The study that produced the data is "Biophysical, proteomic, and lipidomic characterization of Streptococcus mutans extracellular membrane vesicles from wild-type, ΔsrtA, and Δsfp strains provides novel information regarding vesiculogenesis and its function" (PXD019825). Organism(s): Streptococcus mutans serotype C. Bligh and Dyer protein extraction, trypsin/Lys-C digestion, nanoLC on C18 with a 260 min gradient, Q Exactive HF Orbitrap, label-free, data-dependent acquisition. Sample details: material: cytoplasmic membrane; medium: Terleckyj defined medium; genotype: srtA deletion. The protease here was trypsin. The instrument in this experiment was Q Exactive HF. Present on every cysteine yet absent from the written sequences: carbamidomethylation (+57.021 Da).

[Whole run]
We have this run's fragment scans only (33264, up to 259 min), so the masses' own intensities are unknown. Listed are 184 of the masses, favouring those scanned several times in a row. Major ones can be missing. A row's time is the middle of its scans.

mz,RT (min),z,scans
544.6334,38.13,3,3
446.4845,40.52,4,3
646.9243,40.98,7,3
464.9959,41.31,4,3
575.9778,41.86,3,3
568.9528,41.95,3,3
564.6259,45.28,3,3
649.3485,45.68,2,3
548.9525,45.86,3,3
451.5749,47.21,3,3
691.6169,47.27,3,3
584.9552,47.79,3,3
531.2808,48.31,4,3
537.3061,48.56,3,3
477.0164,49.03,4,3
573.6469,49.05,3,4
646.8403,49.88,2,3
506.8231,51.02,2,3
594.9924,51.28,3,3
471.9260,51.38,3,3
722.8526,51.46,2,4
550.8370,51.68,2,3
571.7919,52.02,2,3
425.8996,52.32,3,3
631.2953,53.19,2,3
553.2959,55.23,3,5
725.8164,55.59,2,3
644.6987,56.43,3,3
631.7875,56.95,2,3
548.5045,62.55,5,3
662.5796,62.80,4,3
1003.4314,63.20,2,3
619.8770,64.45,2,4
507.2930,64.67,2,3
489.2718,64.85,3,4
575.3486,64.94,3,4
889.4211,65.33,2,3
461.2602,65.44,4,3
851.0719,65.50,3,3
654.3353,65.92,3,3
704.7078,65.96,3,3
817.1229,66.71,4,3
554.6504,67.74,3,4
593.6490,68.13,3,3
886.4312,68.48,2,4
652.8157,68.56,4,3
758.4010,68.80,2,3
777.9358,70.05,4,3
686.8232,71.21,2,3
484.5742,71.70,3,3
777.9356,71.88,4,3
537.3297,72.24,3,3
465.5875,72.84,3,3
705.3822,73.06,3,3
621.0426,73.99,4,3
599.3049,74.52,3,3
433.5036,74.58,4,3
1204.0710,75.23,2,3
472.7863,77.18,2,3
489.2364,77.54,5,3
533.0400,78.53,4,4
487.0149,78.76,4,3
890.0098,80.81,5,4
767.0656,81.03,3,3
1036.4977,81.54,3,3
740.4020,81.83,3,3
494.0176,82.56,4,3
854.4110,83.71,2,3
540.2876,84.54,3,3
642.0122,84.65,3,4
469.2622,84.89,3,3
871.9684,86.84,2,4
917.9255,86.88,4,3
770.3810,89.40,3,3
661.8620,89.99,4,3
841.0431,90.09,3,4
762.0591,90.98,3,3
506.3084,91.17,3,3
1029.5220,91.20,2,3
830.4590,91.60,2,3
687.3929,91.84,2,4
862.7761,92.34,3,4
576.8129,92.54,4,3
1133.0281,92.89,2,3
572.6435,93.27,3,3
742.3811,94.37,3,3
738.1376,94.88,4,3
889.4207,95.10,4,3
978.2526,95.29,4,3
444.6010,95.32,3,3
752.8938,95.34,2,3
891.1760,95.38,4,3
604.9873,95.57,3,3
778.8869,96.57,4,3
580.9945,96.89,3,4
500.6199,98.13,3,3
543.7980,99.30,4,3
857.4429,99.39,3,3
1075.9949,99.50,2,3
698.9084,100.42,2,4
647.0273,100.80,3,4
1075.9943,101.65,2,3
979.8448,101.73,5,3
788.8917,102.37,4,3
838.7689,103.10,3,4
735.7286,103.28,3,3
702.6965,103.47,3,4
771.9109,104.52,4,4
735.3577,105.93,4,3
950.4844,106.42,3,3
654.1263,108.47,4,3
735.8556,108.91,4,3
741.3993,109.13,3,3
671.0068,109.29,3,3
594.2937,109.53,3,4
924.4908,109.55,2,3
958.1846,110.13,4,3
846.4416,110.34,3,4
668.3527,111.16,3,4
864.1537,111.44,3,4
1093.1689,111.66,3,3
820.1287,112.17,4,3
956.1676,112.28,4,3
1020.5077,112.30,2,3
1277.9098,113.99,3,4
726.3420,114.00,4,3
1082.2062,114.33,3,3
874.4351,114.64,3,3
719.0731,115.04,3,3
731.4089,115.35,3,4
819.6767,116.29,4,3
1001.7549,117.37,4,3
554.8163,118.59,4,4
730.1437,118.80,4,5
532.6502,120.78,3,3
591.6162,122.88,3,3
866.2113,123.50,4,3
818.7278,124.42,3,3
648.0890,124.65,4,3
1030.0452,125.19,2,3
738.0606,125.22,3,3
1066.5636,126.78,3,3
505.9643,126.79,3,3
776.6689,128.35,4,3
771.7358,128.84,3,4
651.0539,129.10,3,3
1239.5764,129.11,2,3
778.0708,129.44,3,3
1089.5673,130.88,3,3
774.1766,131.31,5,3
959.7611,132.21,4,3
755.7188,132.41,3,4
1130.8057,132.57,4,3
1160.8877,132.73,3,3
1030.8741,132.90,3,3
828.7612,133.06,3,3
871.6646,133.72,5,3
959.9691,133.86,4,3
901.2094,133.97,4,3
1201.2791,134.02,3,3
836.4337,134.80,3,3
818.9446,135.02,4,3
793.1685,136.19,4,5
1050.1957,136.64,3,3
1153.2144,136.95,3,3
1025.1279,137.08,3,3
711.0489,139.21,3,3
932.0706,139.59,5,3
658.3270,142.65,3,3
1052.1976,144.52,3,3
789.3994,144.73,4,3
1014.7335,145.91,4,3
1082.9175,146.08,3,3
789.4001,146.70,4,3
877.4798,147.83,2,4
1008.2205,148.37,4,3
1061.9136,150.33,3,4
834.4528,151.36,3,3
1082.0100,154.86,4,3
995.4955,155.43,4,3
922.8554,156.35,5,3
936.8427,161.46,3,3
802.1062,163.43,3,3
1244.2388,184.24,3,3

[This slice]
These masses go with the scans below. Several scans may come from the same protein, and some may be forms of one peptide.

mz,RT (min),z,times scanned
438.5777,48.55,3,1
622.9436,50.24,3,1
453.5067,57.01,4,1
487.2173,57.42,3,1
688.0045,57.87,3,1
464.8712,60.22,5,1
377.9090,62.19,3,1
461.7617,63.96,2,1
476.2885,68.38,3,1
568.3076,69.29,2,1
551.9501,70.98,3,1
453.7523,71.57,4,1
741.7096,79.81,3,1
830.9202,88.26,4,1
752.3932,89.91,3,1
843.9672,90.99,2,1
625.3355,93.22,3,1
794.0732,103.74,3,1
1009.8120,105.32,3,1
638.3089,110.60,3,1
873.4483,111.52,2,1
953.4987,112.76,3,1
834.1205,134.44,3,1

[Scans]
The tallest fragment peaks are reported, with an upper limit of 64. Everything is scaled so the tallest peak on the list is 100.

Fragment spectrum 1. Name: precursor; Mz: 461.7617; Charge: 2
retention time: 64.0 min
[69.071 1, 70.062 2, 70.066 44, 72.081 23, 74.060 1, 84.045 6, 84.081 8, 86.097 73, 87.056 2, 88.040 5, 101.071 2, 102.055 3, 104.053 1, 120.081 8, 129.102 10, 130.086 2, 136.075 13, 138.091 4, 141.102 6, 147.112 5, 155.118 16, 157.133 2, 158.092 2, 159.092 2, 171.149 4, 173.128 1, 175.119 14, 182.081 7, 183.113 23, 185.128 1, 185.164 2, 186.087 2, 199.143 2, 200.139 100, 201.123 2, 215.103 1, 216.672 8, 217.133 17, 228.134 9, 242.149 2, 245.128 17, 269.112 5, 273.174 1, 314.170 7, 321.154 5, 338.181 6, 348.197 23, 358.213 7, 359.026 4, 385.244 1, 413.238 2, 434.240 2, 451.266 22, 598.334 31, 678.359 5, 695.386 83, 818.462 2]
Assigned peaks: 70.066 immonium P; 86.097 immonium L/I; 87.056 a1; 120.081 immonium F; 136.075 immonium Y; 158.092 y1-NH3; 175.119 y1; 200.139 a2; 217.133 int. PF-CO; 228.134 b2; 245.128 int. PF; 321.154 y2-NH3; 338.181 y2; 348.197 y5++; 358.213 int. LPF; 434.240 y3-NH3; 451.266 y3; 598.334 y4; 678.359 y5-NH3; 695.386 y5
First choice: NLPFIYR
Certainty: high

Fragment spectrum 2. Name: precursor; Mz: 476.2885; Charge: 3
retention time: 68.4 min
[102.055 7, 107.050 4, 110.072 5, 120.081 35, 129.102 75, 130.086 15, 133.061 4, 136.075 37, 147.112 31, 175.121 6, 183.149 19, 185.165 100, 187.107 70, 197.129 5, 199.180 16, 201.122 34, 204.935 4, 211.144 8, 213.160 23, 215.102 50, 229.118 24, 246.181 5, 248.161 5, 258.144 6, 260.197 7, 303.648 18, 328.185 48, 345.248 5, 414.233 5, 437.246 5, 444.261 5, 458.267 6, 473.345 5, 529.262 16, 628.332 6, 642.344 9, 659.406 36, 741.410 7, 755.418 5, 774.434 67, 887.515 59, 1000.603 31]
Assigned peaks: 102.055 immonium E; 129.102 y1-H2O; 130.086 y1-NH3; 147.112 y1; 185.165 a2; 187.107 int. DV-CO; 201.122 int. LD-CO; 213.160 b2; 215.102 int. DV; 229.118 int. LD; 246.181 y2; 258.144 int. EK; 328.185 b3; 345.248 y3; 414.233 int. GEKV; 444.261 y8++; 473.345 y4; 659.406 y6; 774.434 y7; 887.515 y8; 1000.603 y9
First choice: VLDVLLDGEKVVK
Certainty: high

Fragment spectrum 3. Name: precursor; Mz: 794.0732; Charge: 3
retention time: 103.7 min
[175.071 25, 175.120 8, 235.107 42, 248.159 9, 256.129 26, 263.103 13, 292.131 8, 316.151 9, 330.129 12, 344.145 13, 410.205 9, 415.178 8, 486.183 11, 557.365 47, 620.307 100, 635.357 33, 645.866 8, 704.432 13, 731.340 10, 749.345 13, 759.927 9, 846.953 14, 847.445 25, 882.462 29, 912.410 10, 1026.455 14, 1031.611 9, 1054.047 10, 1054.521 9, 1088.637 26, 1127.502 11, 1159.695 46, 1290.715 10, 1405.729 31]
Assigned peaks: 175.071 b2; 256.129 b3-H2O; 316.151 int. SLD; 330.129 int. VDD; 344.145 int. DDL; 415.178 int. DDLA; 486.183 b5-H2O; 557.365 y5; 645.866 y12++; 704.432 y6; 759.927 y14++; 846.953 y16++; 882.462 y17++; 912.410 b18++; 1031.611 y9; 1054.047 y20++; 1088.637 y10; 1159.695 y11; 1290.715 y12; 1405.729 y13
First choice: SSVDDLASSLDMAGAQKFPSLIK
Certainty: high

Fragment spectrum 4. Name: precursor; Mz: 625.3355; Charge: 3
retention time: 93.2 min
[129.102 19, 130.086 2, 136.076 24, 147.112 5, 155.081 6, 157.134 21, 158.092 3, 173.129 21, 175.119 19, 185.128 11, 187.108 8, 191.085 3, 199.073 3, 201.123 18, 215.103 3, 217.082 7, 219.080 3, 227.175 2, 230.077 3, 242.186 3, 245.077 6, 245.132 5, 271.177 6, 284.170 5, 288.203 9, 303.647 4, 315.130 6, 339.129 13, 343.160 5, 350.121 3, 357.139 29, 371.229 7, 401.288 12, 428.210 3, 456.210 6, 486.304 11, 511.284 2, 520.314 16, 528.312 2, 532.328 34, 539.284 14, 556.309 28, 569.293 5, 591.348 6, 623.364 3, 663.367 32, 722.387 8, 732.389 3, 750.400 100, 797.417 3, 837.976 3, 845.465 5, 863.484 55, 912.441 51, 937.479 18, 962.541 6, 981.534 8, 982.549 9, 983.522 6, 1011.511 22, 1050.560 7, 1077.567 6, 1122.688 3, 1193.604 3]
Assigned peaks: 155.081 int. PG; 158.092 y1-NH3; 173.129 int. LS-CO; 175.119 y1; 187.108 int. DV-CO; 191.085 int. SM-CO; 201.123 int. LS; 215.103 int. DV; 219.080 int. SM; 227.175 int. LL; 242.186 b2; 245.132 int. ML; 271.177 y2-NH3; 288.203 y2; 315.130 int. EGQ; 350.121 int. SMM; 357.139 int. PGSD; 371.229 b3; 401.288 y3; 428.210 int. IEGQ; 456.210 int. PGSDV; 528.312 a5; 532.328 y4; 556.309 b5; 569.293 int. PGSDVL; 663.367 y5; 732.389 y6-H2O; 750.400 y6; 797.417 b8; 863.484 y7; 912.441 b9; 983.522 a10; 1011.511 b10
First choice: KIEGQPGSDVLSMMLLR
Certainty: high

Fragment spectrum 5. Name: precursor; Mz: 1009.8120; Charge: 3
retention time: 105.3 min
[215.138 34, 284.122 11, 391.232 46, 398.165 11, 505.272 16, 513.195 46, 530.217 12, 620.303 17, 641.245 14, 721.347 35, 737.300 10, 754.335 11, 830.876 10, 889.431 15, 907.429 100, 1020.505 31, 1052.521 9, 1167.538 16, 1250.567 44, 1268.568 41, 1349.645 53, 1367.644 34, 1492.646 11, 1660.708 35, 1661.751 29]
Assigned peaks: 215.138 b2; 284.122 int. PAD; 391.232 y3; 398.165 int. PADN; 505.272 y4; 620.303 y5; 641.245 int. PADNDQ; 721.347 y6; 830.876 y14++; 889.431 y7-H2O; 907.429 y7; 1020.505 y8; 1052.521 b8; 1167.538 b9; 1250.567 b10-H2O; 1268.568 y21-NH3++; 1349.645 b11-H2O; 1367.644 b11; 1492.646 y12
First choice: TIIFYNHYDTVPADNDQIWTDNPFK
Certainty: fairly high

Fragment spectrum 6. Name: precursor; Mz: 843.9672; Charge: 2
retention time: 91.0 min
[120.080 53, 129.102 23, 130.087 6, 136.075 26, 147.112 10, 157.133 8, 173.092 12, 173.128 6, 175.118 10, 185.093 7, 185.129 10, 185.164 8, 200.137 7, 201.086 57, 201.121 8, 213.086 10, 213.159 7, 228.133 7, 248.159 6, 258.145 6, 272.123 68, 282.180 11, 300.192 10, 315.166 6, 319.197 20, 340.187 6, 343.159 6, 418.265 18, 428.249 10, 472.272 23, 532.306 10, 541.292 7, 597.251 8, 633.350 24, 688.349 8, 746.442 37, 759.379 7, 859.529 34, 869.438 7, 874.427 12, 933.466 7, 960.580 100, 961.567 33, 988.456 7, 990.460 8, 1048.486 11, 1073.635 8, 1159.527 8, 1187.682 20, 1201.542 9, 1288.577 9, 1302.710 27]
Assigned peaks: 129.102 y1-H2O; 130.087 y1-NH3; 147.112 y1; 157.133 int. AL-CO; 173.092 a2; 185.129 int. AL; 200.137 int. NI-CO; 201.086 b2; 228.133 int. NI; 248.159 y2; 272.123 b3; 315.166 int. TNV; 319.197 y3; 343.159 int. LDN; 418.265 y4; 428.249 int. LTNV; 472.272 y9-NH3++; 532.306 y5; 597.251 b6-NH3; 633.350 y6; 746.442 y7; 859.529 y8; 960.580 y9; 1073.635 y10; 1187.682 y11; 1302.710 y12
First choice: AEALDNITILTNVATK
Certainty: high

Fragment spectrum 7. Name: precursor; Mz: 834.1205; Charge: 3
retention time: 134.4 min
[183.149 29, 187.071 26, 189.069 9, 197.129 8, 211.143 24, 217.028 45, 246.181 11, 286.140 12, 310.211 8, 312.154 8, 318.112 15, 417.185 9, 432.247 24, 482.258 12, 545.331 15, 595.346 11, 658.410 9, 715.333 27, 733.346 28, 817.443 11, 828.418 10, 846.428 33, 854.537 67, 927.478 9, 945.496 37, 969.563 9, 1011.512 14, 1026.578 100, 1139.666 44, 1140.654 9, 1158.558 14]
Assigned peaks: 187.071 int. GE; 189.069 int. MG; 197.129 int. PV; 246.181 y2; 286.140 int. GEV; 310.211 int. PVI; 312.154 int. DPV; 318.112 int. MGE; 432.247 y4; 545.331 y5; 658.410 y6; 715.333 b6-H2O; 733.346 b6; 828.418 b7-H2O; 846.428 b7; 854.537 y8; 927.478 b8-H2O; 945.496 b8; 969.563 y9; 1026.578 y10; 1139.666 y11
First choice: ELYQQALVMGEVLGDPVIIADVK
Certainty: high

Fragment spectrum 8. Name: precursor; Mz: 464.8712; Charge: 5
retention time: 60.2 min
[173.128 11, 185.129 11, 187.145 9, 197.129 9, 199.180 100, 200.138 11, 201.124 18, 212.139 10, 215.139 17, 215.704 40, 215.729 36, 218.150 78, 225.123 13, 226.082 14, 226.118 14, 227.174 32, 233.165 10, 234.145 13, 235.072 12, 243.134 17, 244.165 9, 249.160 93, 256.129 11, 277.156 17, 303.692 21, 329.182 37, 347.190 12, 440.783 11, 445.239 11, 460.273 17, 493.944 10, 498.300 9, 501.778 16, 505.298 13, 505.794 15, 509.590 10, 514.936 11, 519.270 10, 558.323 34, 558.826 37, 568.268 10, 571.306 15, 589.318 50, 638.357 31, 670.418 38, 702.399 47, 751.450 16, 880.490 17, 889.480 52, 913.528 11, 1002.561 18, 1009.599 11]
Assigned peaks: 199.180 a2; 200.138 y2-H2O; 201.124 y2-NH3; 218.150 y2; 227.174 b2; 329.182 y3-H2O; 347.190 y3; 460.273 y4; 505.298 y9++; 571.306 y5-H2O; 589.318 y5; 702.399 y6; 1002.561 b9-H2O; 1009.599 y9
First choice: IIDKAQLHTYKPPLLELEAK
Certainty: fairly high

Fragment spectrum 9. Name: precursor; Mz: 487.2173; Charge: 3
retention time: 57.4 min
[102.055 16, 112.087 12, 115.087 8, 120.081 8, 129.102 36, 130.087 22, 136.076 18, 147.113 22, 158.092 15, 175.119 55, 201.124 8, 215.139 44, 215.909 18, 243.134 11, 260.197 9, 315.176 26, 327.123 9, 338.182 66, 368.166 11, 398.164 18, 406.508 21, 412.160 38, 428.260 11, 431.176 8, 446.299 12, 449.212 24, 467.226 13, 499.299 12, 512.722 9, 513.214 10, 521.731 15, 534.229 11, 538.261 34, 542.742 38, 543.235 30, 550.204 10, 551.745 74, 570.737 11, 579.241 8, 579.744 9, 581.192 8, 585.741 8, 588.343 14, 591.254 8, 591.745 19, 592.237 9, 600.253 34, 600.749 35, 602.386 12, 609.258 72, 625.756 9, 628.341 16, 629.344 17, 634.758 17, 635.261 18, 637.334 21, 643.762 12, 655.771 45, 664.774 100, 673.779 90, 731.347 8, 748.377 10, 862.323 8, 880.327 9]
Assigned peaks: nothing assigned
First choice: not identified

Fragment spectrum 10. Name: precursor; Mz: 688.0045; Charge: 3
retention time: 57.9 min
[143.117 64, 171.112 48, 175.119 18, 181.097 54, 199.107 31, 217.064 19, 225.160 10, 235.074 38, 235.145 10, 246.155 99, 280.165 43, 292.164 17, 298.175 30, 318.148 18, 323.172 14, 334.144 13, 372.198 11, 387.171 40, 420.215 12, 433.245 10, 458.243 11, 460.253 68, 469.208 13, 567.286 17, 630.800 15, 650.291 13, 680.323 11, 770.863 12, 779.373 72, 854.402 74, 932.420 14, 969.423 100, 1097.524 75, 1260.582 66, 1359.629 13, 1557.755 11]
Assigned peaks: 143.117 a2; 171.112 b2; 175.119 y1; 181.097 int. PT-H2O; 199.107 int. PT; 217.064 int. M(ox)S-H2O; 235.074 int. M(ox)S; 280.165 int. VPT-H2O; 292.164 int. YK; 298.175 int. VPT; 318.148 b3; 334.144 int. M(ox)SV; 387.171 b4-H2O; 420.215 y4; 567.286 y5; 630.800 y11++; 680.323 y12++; 770.863 y14-NH3++; 779.373 y14++; 854.402 y8; 969.423 y9; 1097.524 y10; 1260.582 y11; 1359.629 y12; 1557.755 y14
First choice: GIM(ox)SVPTVYKDGTEFTSGR with an M+1 precursor
Certainty: high

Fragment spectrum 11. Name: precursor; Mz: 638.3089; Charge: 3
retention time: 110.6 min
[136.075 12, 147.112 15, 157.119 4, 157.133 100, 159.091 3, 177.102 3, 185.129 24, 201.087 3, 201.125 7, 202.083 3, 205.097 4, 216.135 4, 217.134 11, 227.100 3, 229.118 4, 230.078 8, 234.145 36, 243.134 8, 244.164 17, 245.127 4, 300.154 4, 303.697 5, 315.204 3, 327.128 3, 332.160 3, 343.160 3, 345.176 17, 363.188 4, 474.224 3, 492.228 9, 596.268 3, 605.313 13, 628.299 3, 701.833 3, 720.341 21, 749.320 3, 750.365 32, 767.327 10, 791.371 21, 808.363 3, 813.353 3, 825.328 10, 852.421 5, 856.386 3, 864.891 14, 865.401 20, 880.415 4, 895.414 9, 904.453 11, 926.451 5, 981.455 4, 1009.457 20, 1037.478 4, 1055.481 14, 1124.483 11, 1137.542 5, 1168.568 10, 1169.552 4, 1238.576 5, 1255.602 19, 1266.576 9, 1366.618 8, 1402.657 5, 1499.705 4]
Assigned peaks: nothing assigned
First choice: unidentified

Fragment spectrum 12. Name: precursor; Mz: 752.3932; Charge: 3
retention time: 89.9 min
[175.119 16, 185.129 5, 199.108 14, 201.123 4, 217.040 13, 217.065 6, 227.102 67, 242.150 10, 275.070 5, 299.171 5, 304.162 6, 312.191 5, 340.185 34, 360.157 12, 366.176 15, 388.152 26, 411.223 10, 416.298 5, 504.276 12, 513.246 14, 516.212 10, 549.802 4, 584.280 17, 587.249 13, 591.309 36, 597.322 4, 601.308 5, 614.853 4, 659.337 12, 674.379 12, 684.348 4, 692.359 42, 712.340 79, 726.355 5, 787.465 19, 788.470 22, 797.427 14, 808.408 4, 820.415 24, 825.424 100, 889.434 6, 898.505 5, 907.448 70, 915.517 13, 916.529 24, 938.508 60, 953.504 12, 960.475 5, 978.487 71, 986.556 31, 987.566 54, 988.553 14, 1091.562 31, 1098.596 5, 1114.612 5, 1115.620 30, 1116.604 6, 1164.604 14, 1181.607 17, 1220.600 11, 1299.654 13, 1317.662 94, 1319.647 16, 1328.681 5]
Assigned peaks: 175.119 y1; 185.129 int. IA; 199.108 int. PE-CO; 201.123 a2; 227.102 int. PE; 242.150 int. QI; 304.162 y2; 340.185 int. IPE; 366.176 b3; 411.223 int. PEIA; 504.276 y4; 513.246 b4; 584.280 b5; 591.309 y5; 659.337 y12++; 684.348 a6; 692.359 y6; 712.340 b6; 797.427 a7; 808.408 b7-NH3; 820.415 y7; 825.424 b7; 889.434 y8-H2O; 907.448 y8; 938.508 b8; 960.475 y9-H2O; 978.487 y9; 1091.562 y10; 1164.604 b10; 1220.600 y11; 1299.654 y12-H2O; 1317.662 y12
First choice: VEHFAQIIPEIASQTSSLER
Certainty: high

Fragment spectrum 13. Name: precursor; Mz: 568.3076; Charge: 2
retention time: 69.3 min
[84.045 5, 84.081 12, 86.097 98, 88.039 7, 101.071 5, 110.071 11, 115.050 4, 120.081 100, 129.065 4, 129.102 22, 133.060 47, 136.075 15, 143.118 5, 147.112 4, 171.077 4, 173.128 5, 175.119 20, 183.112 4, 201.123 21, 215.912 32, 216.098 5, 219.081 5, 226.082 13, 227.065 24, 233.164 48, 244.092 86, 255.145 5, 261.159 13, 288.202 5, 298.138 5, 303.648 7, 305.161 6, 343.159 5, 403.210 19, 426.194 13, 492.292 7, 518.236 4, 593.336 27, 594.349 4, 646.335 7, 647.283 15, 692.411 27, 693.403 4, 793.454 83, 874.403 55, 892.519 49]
Assigned peaks: 84.045 immonium Q-NH3; 86.097 immonium L/I; 88.039 a1; 101.071 immonium Q; 120.081 immonium F; 173.128 int. VT-CO; 175.119 y1; 183.112 int. VT-H2O; 201.123 int. VT; 216.098 a2; 226.082 b2-H2O; 227.065 b2-NH3; 233.164 int. IF-CO; 244.092 b2; 261.159 int. IF; 305.161 y2-NH3; 343.159 b3; 426.194 b4-H2O; 492.292 y4; 593.336 y5; 692.411 y6; 793.454 y7; 892.519 y8
First choice: DQVTVTGIFR
Certainty: high

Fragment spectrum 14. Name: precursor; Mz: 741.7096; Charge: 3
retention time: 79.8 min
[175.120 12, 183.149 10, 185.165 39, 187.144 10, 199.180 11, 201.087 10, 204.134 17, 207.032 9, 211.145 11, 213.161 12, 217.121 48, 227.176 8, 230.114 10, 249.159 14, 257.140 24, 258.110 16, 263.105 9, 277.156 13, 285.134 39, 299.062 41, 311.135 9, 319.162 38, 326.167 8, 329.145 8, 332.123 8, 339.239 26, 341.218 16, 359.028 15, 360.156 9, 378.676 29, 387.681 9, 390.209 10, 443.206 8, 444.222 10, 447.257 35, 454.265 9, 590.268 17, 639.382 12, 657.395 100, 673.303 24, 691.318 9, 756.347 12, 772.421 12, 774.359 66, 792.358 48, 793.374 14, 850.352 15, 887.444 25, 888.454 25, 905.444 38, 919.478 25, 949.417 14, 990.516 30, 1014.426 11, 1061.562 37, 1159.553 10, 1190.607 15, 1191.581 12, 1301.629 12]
Assigned peaks: 183.149 int. PI-CO; 201.087 int. EA; 204.134 y2; 211.145 int. PI; 230.114 int. QE-CO; 257.140 a2; 258.110 int. QE; 263.105 int. FD; 285.134 b2; 311.135 int. QEA-H2O; 319.162 y3; 329.145 int. QEA; 339.239 int. PIK; 360.156 int. FDP; 387.681 b7-H2O++; 443.206 b4; 444.222 b8-H2O++; 447.257 y4; 454.265 int. DPIK; 590.268 b5; 657.395 y6; 673.303 b6-H2O; 691.318 b6; 772.421 y7; 774.359 b7-H2O; 792.358 b7; 887.444 b8-H2O; 888.454 b8-H2O M+1; 905.444 b8; 919.478 y8; 990.516 y9; 1061.562 y10; 1190.607 y11; 1301.629 y12-NH3
First choice: HFSAFTTIQEAAFDPIKN(deam)GK
Certainty: high

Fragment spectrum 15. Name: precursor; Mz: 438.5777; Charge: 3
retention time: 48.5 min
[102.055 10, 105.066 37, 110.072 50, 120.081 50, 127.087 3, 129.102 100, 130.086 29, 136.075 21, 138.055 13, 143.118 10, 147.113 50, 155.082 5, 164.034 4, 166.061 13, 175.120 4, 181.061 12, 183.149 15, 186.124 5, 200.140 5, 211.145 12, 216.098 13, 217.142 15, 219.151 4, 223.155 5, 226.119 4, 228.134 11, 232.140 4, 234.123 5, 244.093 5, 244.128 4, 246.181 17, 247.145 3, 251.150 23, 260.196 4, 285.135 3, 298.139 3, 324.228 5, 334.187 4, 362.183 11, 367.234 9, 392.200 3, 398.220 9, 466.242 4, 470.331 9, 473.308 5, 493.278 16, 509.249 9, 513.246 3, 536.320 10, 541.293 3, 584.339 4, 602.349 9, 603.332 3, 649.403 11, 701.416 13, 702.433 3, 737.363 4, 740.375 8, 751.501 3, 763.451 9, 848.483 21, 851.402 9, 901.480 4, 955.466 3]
Assigned peaks: 102.055 immonium E; 110.072 immonium H; 120.081 immonium F; 129.102 y1-H2O; 130.086 y1-NH3; 147.113 y1; 216.098 b2; 246.181 y2; 398.220 int. IHF; 466.242 b4; 473.308 y4; 493.278 y8++; 513.246 int. HFVE; 584.339 y5-H2O; 602.349 y5; 701.416 y6; 848.483 y7; 955.466 b8
First choice: SQIHFVENIVK
Certainty: high

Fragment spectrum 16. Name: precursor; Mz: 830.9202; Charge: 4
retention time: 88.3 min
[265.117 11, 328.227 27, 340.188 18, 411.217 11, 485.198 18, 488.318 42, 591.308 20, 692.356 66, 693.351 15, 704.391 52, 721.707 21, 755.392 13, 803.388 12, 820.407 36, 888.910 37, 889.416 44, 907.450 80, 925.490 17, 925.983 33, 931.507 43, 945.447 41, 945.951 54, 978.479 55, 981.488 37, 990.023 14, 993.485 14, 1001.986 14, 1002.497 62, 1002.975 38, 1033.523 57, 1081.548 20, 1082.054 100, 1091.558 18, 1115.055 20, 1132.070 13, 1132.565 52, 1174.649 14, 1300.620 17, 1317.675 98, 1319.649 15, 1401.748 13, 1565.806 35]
Assigned peaks: 265.117 a2; 340.188 int. IPE; 591.308 y5; 692.356 y6; 803.388 y7-NH3; 820.407 y7; 888.910 b15++; 889.416 b15++ M+1; 907.450 y8; 945.447 b16++; 945.951 b16++ M+1; 978.479 y9; 993.485 b17-NH3++; 1001.986 b17++; 1091.558 y10; 1115.055 b19++; 1300.620 y12-NH3; 1317.675 y12
First choice: EYDKANSEKVEHFAQIIPEIASQTSSLER with an M+1 precursor
Certainty: fairly high

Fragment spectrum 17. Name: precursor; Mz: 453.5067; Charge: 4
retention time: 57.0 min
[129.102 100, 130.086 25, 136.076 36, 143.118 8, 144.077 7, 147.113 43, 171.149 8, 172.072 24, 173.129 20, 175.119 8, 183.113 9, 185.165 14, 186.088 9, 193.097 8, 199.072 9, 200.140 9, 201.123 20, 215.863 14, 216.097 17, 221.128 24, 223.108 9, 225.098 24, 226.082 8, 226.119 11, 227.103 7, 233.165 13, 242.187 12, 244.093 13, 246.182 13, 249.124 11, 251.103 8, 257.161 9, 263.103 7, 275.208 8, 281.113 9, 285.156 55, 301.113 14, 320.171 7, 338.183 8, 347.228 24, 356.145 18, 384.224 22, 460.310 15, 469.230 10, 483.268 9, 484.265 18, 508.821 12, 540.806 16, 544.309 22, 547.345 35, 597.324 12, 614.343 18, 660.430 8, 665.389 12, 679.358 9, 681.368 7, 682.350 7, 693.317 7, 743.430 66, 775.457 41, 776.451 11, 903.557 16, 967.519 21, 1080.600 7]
Assigned peaks: 129.102 y1-H2O; 130.086 y1-NH3; 144.077 a2; 147.113 y1; 172.072 b2; 257.161 a3; 275.208 y2; 285.156 b3; 320.171 int. ISH-H2O; 338.183 int. ISH; 356.145 int. PEE; 384.224 b4; 469.230 int. PEEL; 484.265 y8++; 540.806 y9++; 597.324 int. PEELK; 614.343 y10++; 743.430 y6; 967.519 y8; 1080.600 y9
First choice: NGIVVTFISHPEELKK
Certainty: high
Probable second peptide in the scan: NEVLKDISLTVK [z=3] - 244.093 b2; 246.182 y2; 347.228 y3; 460.310 y4; 547.345 y5; 660.430 y6; 775.457 y7

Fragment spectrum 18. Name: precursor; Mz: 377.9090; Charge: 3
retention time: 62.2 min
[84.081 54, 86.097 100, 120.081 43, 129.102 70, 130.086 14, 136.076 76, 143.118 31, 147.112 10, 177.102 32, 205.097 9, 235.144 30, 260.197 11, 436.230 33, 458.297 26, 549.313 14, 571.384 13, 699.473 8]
Assigned peaks: 84.081 immonium K-NH3; 86.097 immonium L/I; 129.102 y1-H2O; 130.086 y1-NH3; 136.076 immonium Y; 147.112 y1; 235.144 a2; 260.197 y2; 458.297 y4; 571.384 y5; 699.473 y6
First choice: VYGLKLPTLK
Certainty: high

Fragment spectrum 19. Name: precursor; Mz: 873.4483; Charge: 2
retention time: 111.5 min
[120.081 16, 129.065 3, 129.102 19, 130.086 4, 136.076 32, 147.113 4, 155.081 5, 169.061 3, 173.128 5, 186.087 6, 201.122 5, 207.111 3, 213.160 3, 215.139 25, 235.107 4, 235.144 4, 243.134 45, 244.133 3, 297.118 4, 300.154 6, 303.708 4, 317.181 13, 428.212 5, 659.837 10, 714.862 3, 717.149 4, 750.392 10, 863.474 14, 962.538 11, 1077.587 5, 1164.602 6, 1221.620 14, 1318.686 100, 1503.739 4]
Relative to scan 4, this peptide measures about 128.10 Da lighter. Shared peaks include scan 4's y6 and y7. Shifted by that mass: that scan's b3 to 243.134 (b2 here), b5 to 428.212 (b4 here).
Assigned peaks: 155.081 int. PG; 173.128 int. LS-CO; 186.087 int. GQ; 201.122 int. LS; 213.160 int. VL; 215.139 a2; 243.134 b2; 300.154 b3; 428.212 b4; 659.837 y12++; 714.862 y13-H2O++; 750.392 y6; 863.474 y7; 962.538 y8; 1077.587 y9; 1164.602 y10; 1221.620 y11; 1318.686 y12; 1503.739 y14
First choice: IEGQPGSDVLSMMLLR
Certainty: high

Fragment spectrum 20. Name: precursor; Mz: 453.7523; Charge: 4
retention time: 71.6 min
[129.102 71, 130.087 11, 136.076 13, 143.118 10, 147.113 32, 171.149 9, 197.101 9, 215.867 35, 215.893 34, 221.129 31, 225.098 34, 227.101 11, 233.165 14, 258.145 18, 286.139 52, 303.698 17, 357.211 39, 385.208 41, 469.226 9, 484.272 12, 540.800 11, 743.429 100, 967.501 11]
Compared with scan 17, this peptide measures about 0.98 Da heavier. Recurring here: scan 17's y1, y6 and y9++. Moved by the same mass: that scan's b3 to 286.139, b4 to 385.208.
Assigned peaks: 129.102 y1-H2O; 130.087 y1-NH3; 147.113 y1; 197.101 int. SH-CO; 225.098 int. SH; 227.101 int. PE; 258.145 a3; 286.139 b3; 357.211 a4; 385.208 b4; 469.226 int. PEEL; 484.272 b5; 540.800 y9++; 743.429 y6
First choice: N(deam)GIVVTFISHPEELKK
Certainty: fairly high

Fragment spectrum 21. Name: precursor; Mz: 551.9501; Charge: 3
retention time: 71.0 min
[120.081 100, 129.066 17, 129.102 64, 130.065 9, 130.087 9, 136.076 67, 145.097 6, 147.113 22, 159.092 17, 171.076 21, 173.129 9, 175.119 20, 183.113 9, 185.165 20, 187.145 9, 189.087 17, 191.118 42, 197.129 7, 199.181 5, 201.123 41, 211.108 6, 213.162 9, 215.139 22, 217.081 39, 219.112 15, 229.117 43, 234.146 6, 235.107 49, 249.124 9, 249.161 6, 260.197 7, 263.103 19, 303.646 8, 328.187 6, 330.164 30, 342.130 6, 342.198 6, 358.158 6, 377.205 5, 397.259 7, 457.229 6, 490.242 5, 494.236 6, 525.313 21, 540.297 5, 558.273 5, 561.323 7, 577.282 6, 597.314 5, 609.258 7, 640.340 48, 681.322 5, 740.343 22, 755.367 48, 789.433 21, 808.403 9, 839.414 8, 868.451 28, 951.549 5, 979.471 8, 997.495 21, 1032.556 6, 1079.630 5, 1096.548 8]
Assigned peaks: 129.102 y1-H2O; 130.087 y1-NH3; 147.113 y1; 189.087 a2; 217.081 b2; 260.197 y2; 328.187 int. DLV; 330.164 b3; 358.158 int. EVE; 397.259 y3; 457.229 int. DLVE; 490.242 y9-H2O++; 525.313 y5; 558.273 b5; 640.340 y6; 755.367 y7; 868.451 y8; 979.471 y9-H2O; 997.495 y9; 1096.548 y10
First choice: TDLVEVELDN(deam)GAHLK
Certainty: high

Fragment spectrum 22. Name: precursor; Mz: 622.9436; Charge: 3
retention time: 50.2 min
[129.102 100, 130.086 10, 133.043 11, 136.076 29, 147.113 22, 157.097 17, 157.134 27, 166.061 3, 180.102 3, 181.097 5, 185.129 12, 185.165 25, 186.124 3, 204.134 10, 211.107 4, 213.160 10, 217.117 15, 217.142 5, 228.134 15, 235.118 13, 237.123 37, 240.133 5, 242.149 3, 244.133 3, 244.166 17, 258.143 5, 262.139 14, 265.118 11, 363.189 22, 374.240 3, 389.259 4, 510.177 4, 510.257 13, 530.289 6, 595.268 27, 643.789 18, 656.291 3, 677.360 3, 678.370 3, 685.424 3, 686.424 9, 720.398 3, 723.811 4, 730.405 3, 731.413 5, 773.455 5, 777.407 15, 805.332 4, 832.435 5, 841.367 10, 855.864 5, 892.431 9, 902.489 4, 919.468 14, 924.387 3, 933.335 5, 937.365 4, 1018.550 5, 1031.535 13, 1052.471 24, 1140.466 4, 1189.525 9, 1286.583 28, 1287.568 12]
Assigned peaks: 129.102 a2; 130.086 y1-NH3; 133.043 immonium C(cam); 136.076 immonium Y; 147.113 y1; 157.097 b2; 235.118 int. PH; 237.123 int. TY-CO; 240.133 b3-H2O; 244.133 y2-H2O; 258.143 b3; 262.139 y2; 265.118 int. TY; 363.189 y3; 510.177 int. PHCD; 510.257 y4; 595.268 y10++; 643.789 y11++; 720.398 y6; 723.811 y12++; 777.407 y7; 805.332 y13++; 855.864 y14++; 892.431 y8; 1052.471 y9; 1189.525 y10; 1286.583 y11
First choice: GVTYCPHCDGPLFTDK
Certainty: high

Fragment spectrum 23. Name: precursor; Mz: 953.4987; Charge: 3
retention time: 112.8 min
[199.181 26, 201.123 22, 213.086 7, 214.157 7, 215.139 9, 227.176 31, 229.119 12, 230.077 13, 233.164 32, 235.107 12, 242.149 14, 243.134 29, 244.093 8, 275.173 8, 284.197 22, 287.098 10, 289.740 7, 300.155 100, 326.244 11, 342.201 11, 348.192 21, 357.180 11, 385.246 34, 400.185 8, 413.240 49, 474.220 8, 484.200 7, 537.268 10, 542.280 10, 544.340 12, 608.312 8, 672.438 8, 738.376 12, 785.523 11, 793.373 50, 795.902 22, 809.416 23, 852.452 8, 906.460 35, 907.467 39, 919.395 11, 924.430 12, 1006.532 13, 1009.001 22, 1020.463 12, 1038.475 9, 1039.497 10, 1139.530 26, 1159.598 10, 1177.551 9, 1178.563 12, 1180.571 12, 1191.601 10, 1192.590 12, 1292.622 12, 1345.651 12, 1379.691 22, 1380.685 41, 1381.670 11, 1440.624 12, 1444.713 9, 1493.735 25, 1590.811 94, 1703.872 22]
Assigned peaks: 300.155 b3; 342.201 int. DLL; 385.246 a4; 413.240 b4; 544.340 y5; 672.438 y6; 738.376 y12-H2O++; 785.523 y7; 795.902 y13++; 852.452 y14++; 907.467 y15-H2O++; 1493.735 y12; 1590.811 y13; 1703.872 y14
First choice: IADLLEGSDIQLPDDYWELKGQIVK
Certainty: fairly high

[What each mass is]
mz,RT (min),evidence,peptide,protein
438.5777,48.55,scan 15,SQIHFVENIVK,a variant or close relative of RNA helicase (Q8DTF9)
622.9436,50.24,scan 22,GVTYCPHCDGPLFTDK,nox1
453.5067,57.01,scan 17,NGIVVTFISHPEELKK,RNA helicase (Q8DTF9)
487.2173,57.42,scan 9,not assigned,-
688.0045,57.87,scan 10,GIM(ox)SVPTVYKDGTEFTSGR with an M+1 precursor,nox1
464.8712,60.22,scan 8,IIDKAQLHTYKPPLLELEAK,XRE family transcriptional regulator (A0AAX1K0T2)
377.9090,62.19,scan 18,VYGLKLPTLK,M20/M25/M40 family metallo-hydrolase (A0AAX1K211)
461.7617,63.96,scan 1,NLPFIYR,vacB
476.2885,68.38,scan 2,VLDVLLDGEKVVK,pyrC
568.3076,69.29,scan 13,DQVTVTGIFR,vacB
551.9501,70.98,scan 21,TDLVEVELDN(deam)GAHLK,nox1
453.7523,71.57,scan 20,N(deam)GIVVTFISHPEELKK,RNA helicase (Q8DTF9)
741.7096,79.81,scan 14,HFSAFTTIQEAAFDPIKN(deam)GK,RNA helicase (Q8DTF9)
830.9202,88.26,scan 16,EYDKANSEKVEHFAQIIPEIASQTSSLER with an M+1 precursor,vacB
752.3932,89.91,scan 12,VEHFAQIIPEIASQTSSLER,vacB
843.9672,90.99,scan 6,AEALDNITILTNVATK,nox1
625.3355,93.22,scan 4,KIEGQPGSDVLSMMLLR,vacB
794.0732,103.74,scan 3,SSVDDLASSLDMAGAQKFPSLIK,vacB
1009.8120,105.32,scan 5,TIIFYNHYDTVPADNDQIWTDNPFK,M20/M25/M40 family metallo-hydrolase (A0AAX1K211)
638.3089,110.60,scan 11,not assigned,-
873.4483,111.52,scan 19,IEGQPGSDVLSMMLLR,vacB
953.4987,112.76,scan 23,IADLLEGSDIQLPDDYWELKGQIVK,XRE family transcriptional regulator (A0AAX1K0T2)
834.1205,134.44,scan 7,ELYQQALVMGEVLGDPVIIADVK,XRE family transcriptional regulator (A0AAX1K0T2)

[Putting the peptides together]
- Scans 1, 3, 4, 12, 13, 16 and 19: 7 peptides of Ribonuclease R (vacB, Q8CWW9). These scans cover residues 15-37, 66-75, 470-476, 518-534 and 577-605 of its 778 residues.
- Scans 5 and 18: 2 peptides of M20/M25/M40 family metallo-hydrolase (IGS65_008925, A0AAX1K211). These scans cover residues 84-108 and 280-289 of its 457 residues.
- Scans 6, 10, 21 and 22: 4 peptides of NADH oxidase/alkyl hydroperoxidase reductase (nox1, O66266). These scans cover residues 166-184, 292-306, 333-348 and 392-407 of its 510 residues.
- Scans 7, 8 and 23: 3 peptides of XRE family transcriptional regulator (IGS65_005960, A0AAX1K0T2). These scans cover residues 63-87, 236-255 and 269-291 of its 300 residues.
- Scans 14, 15, 17 and 20: 3 peptides of RNA helicase (SMU_1388, Q8DTF9) or of its close relatives.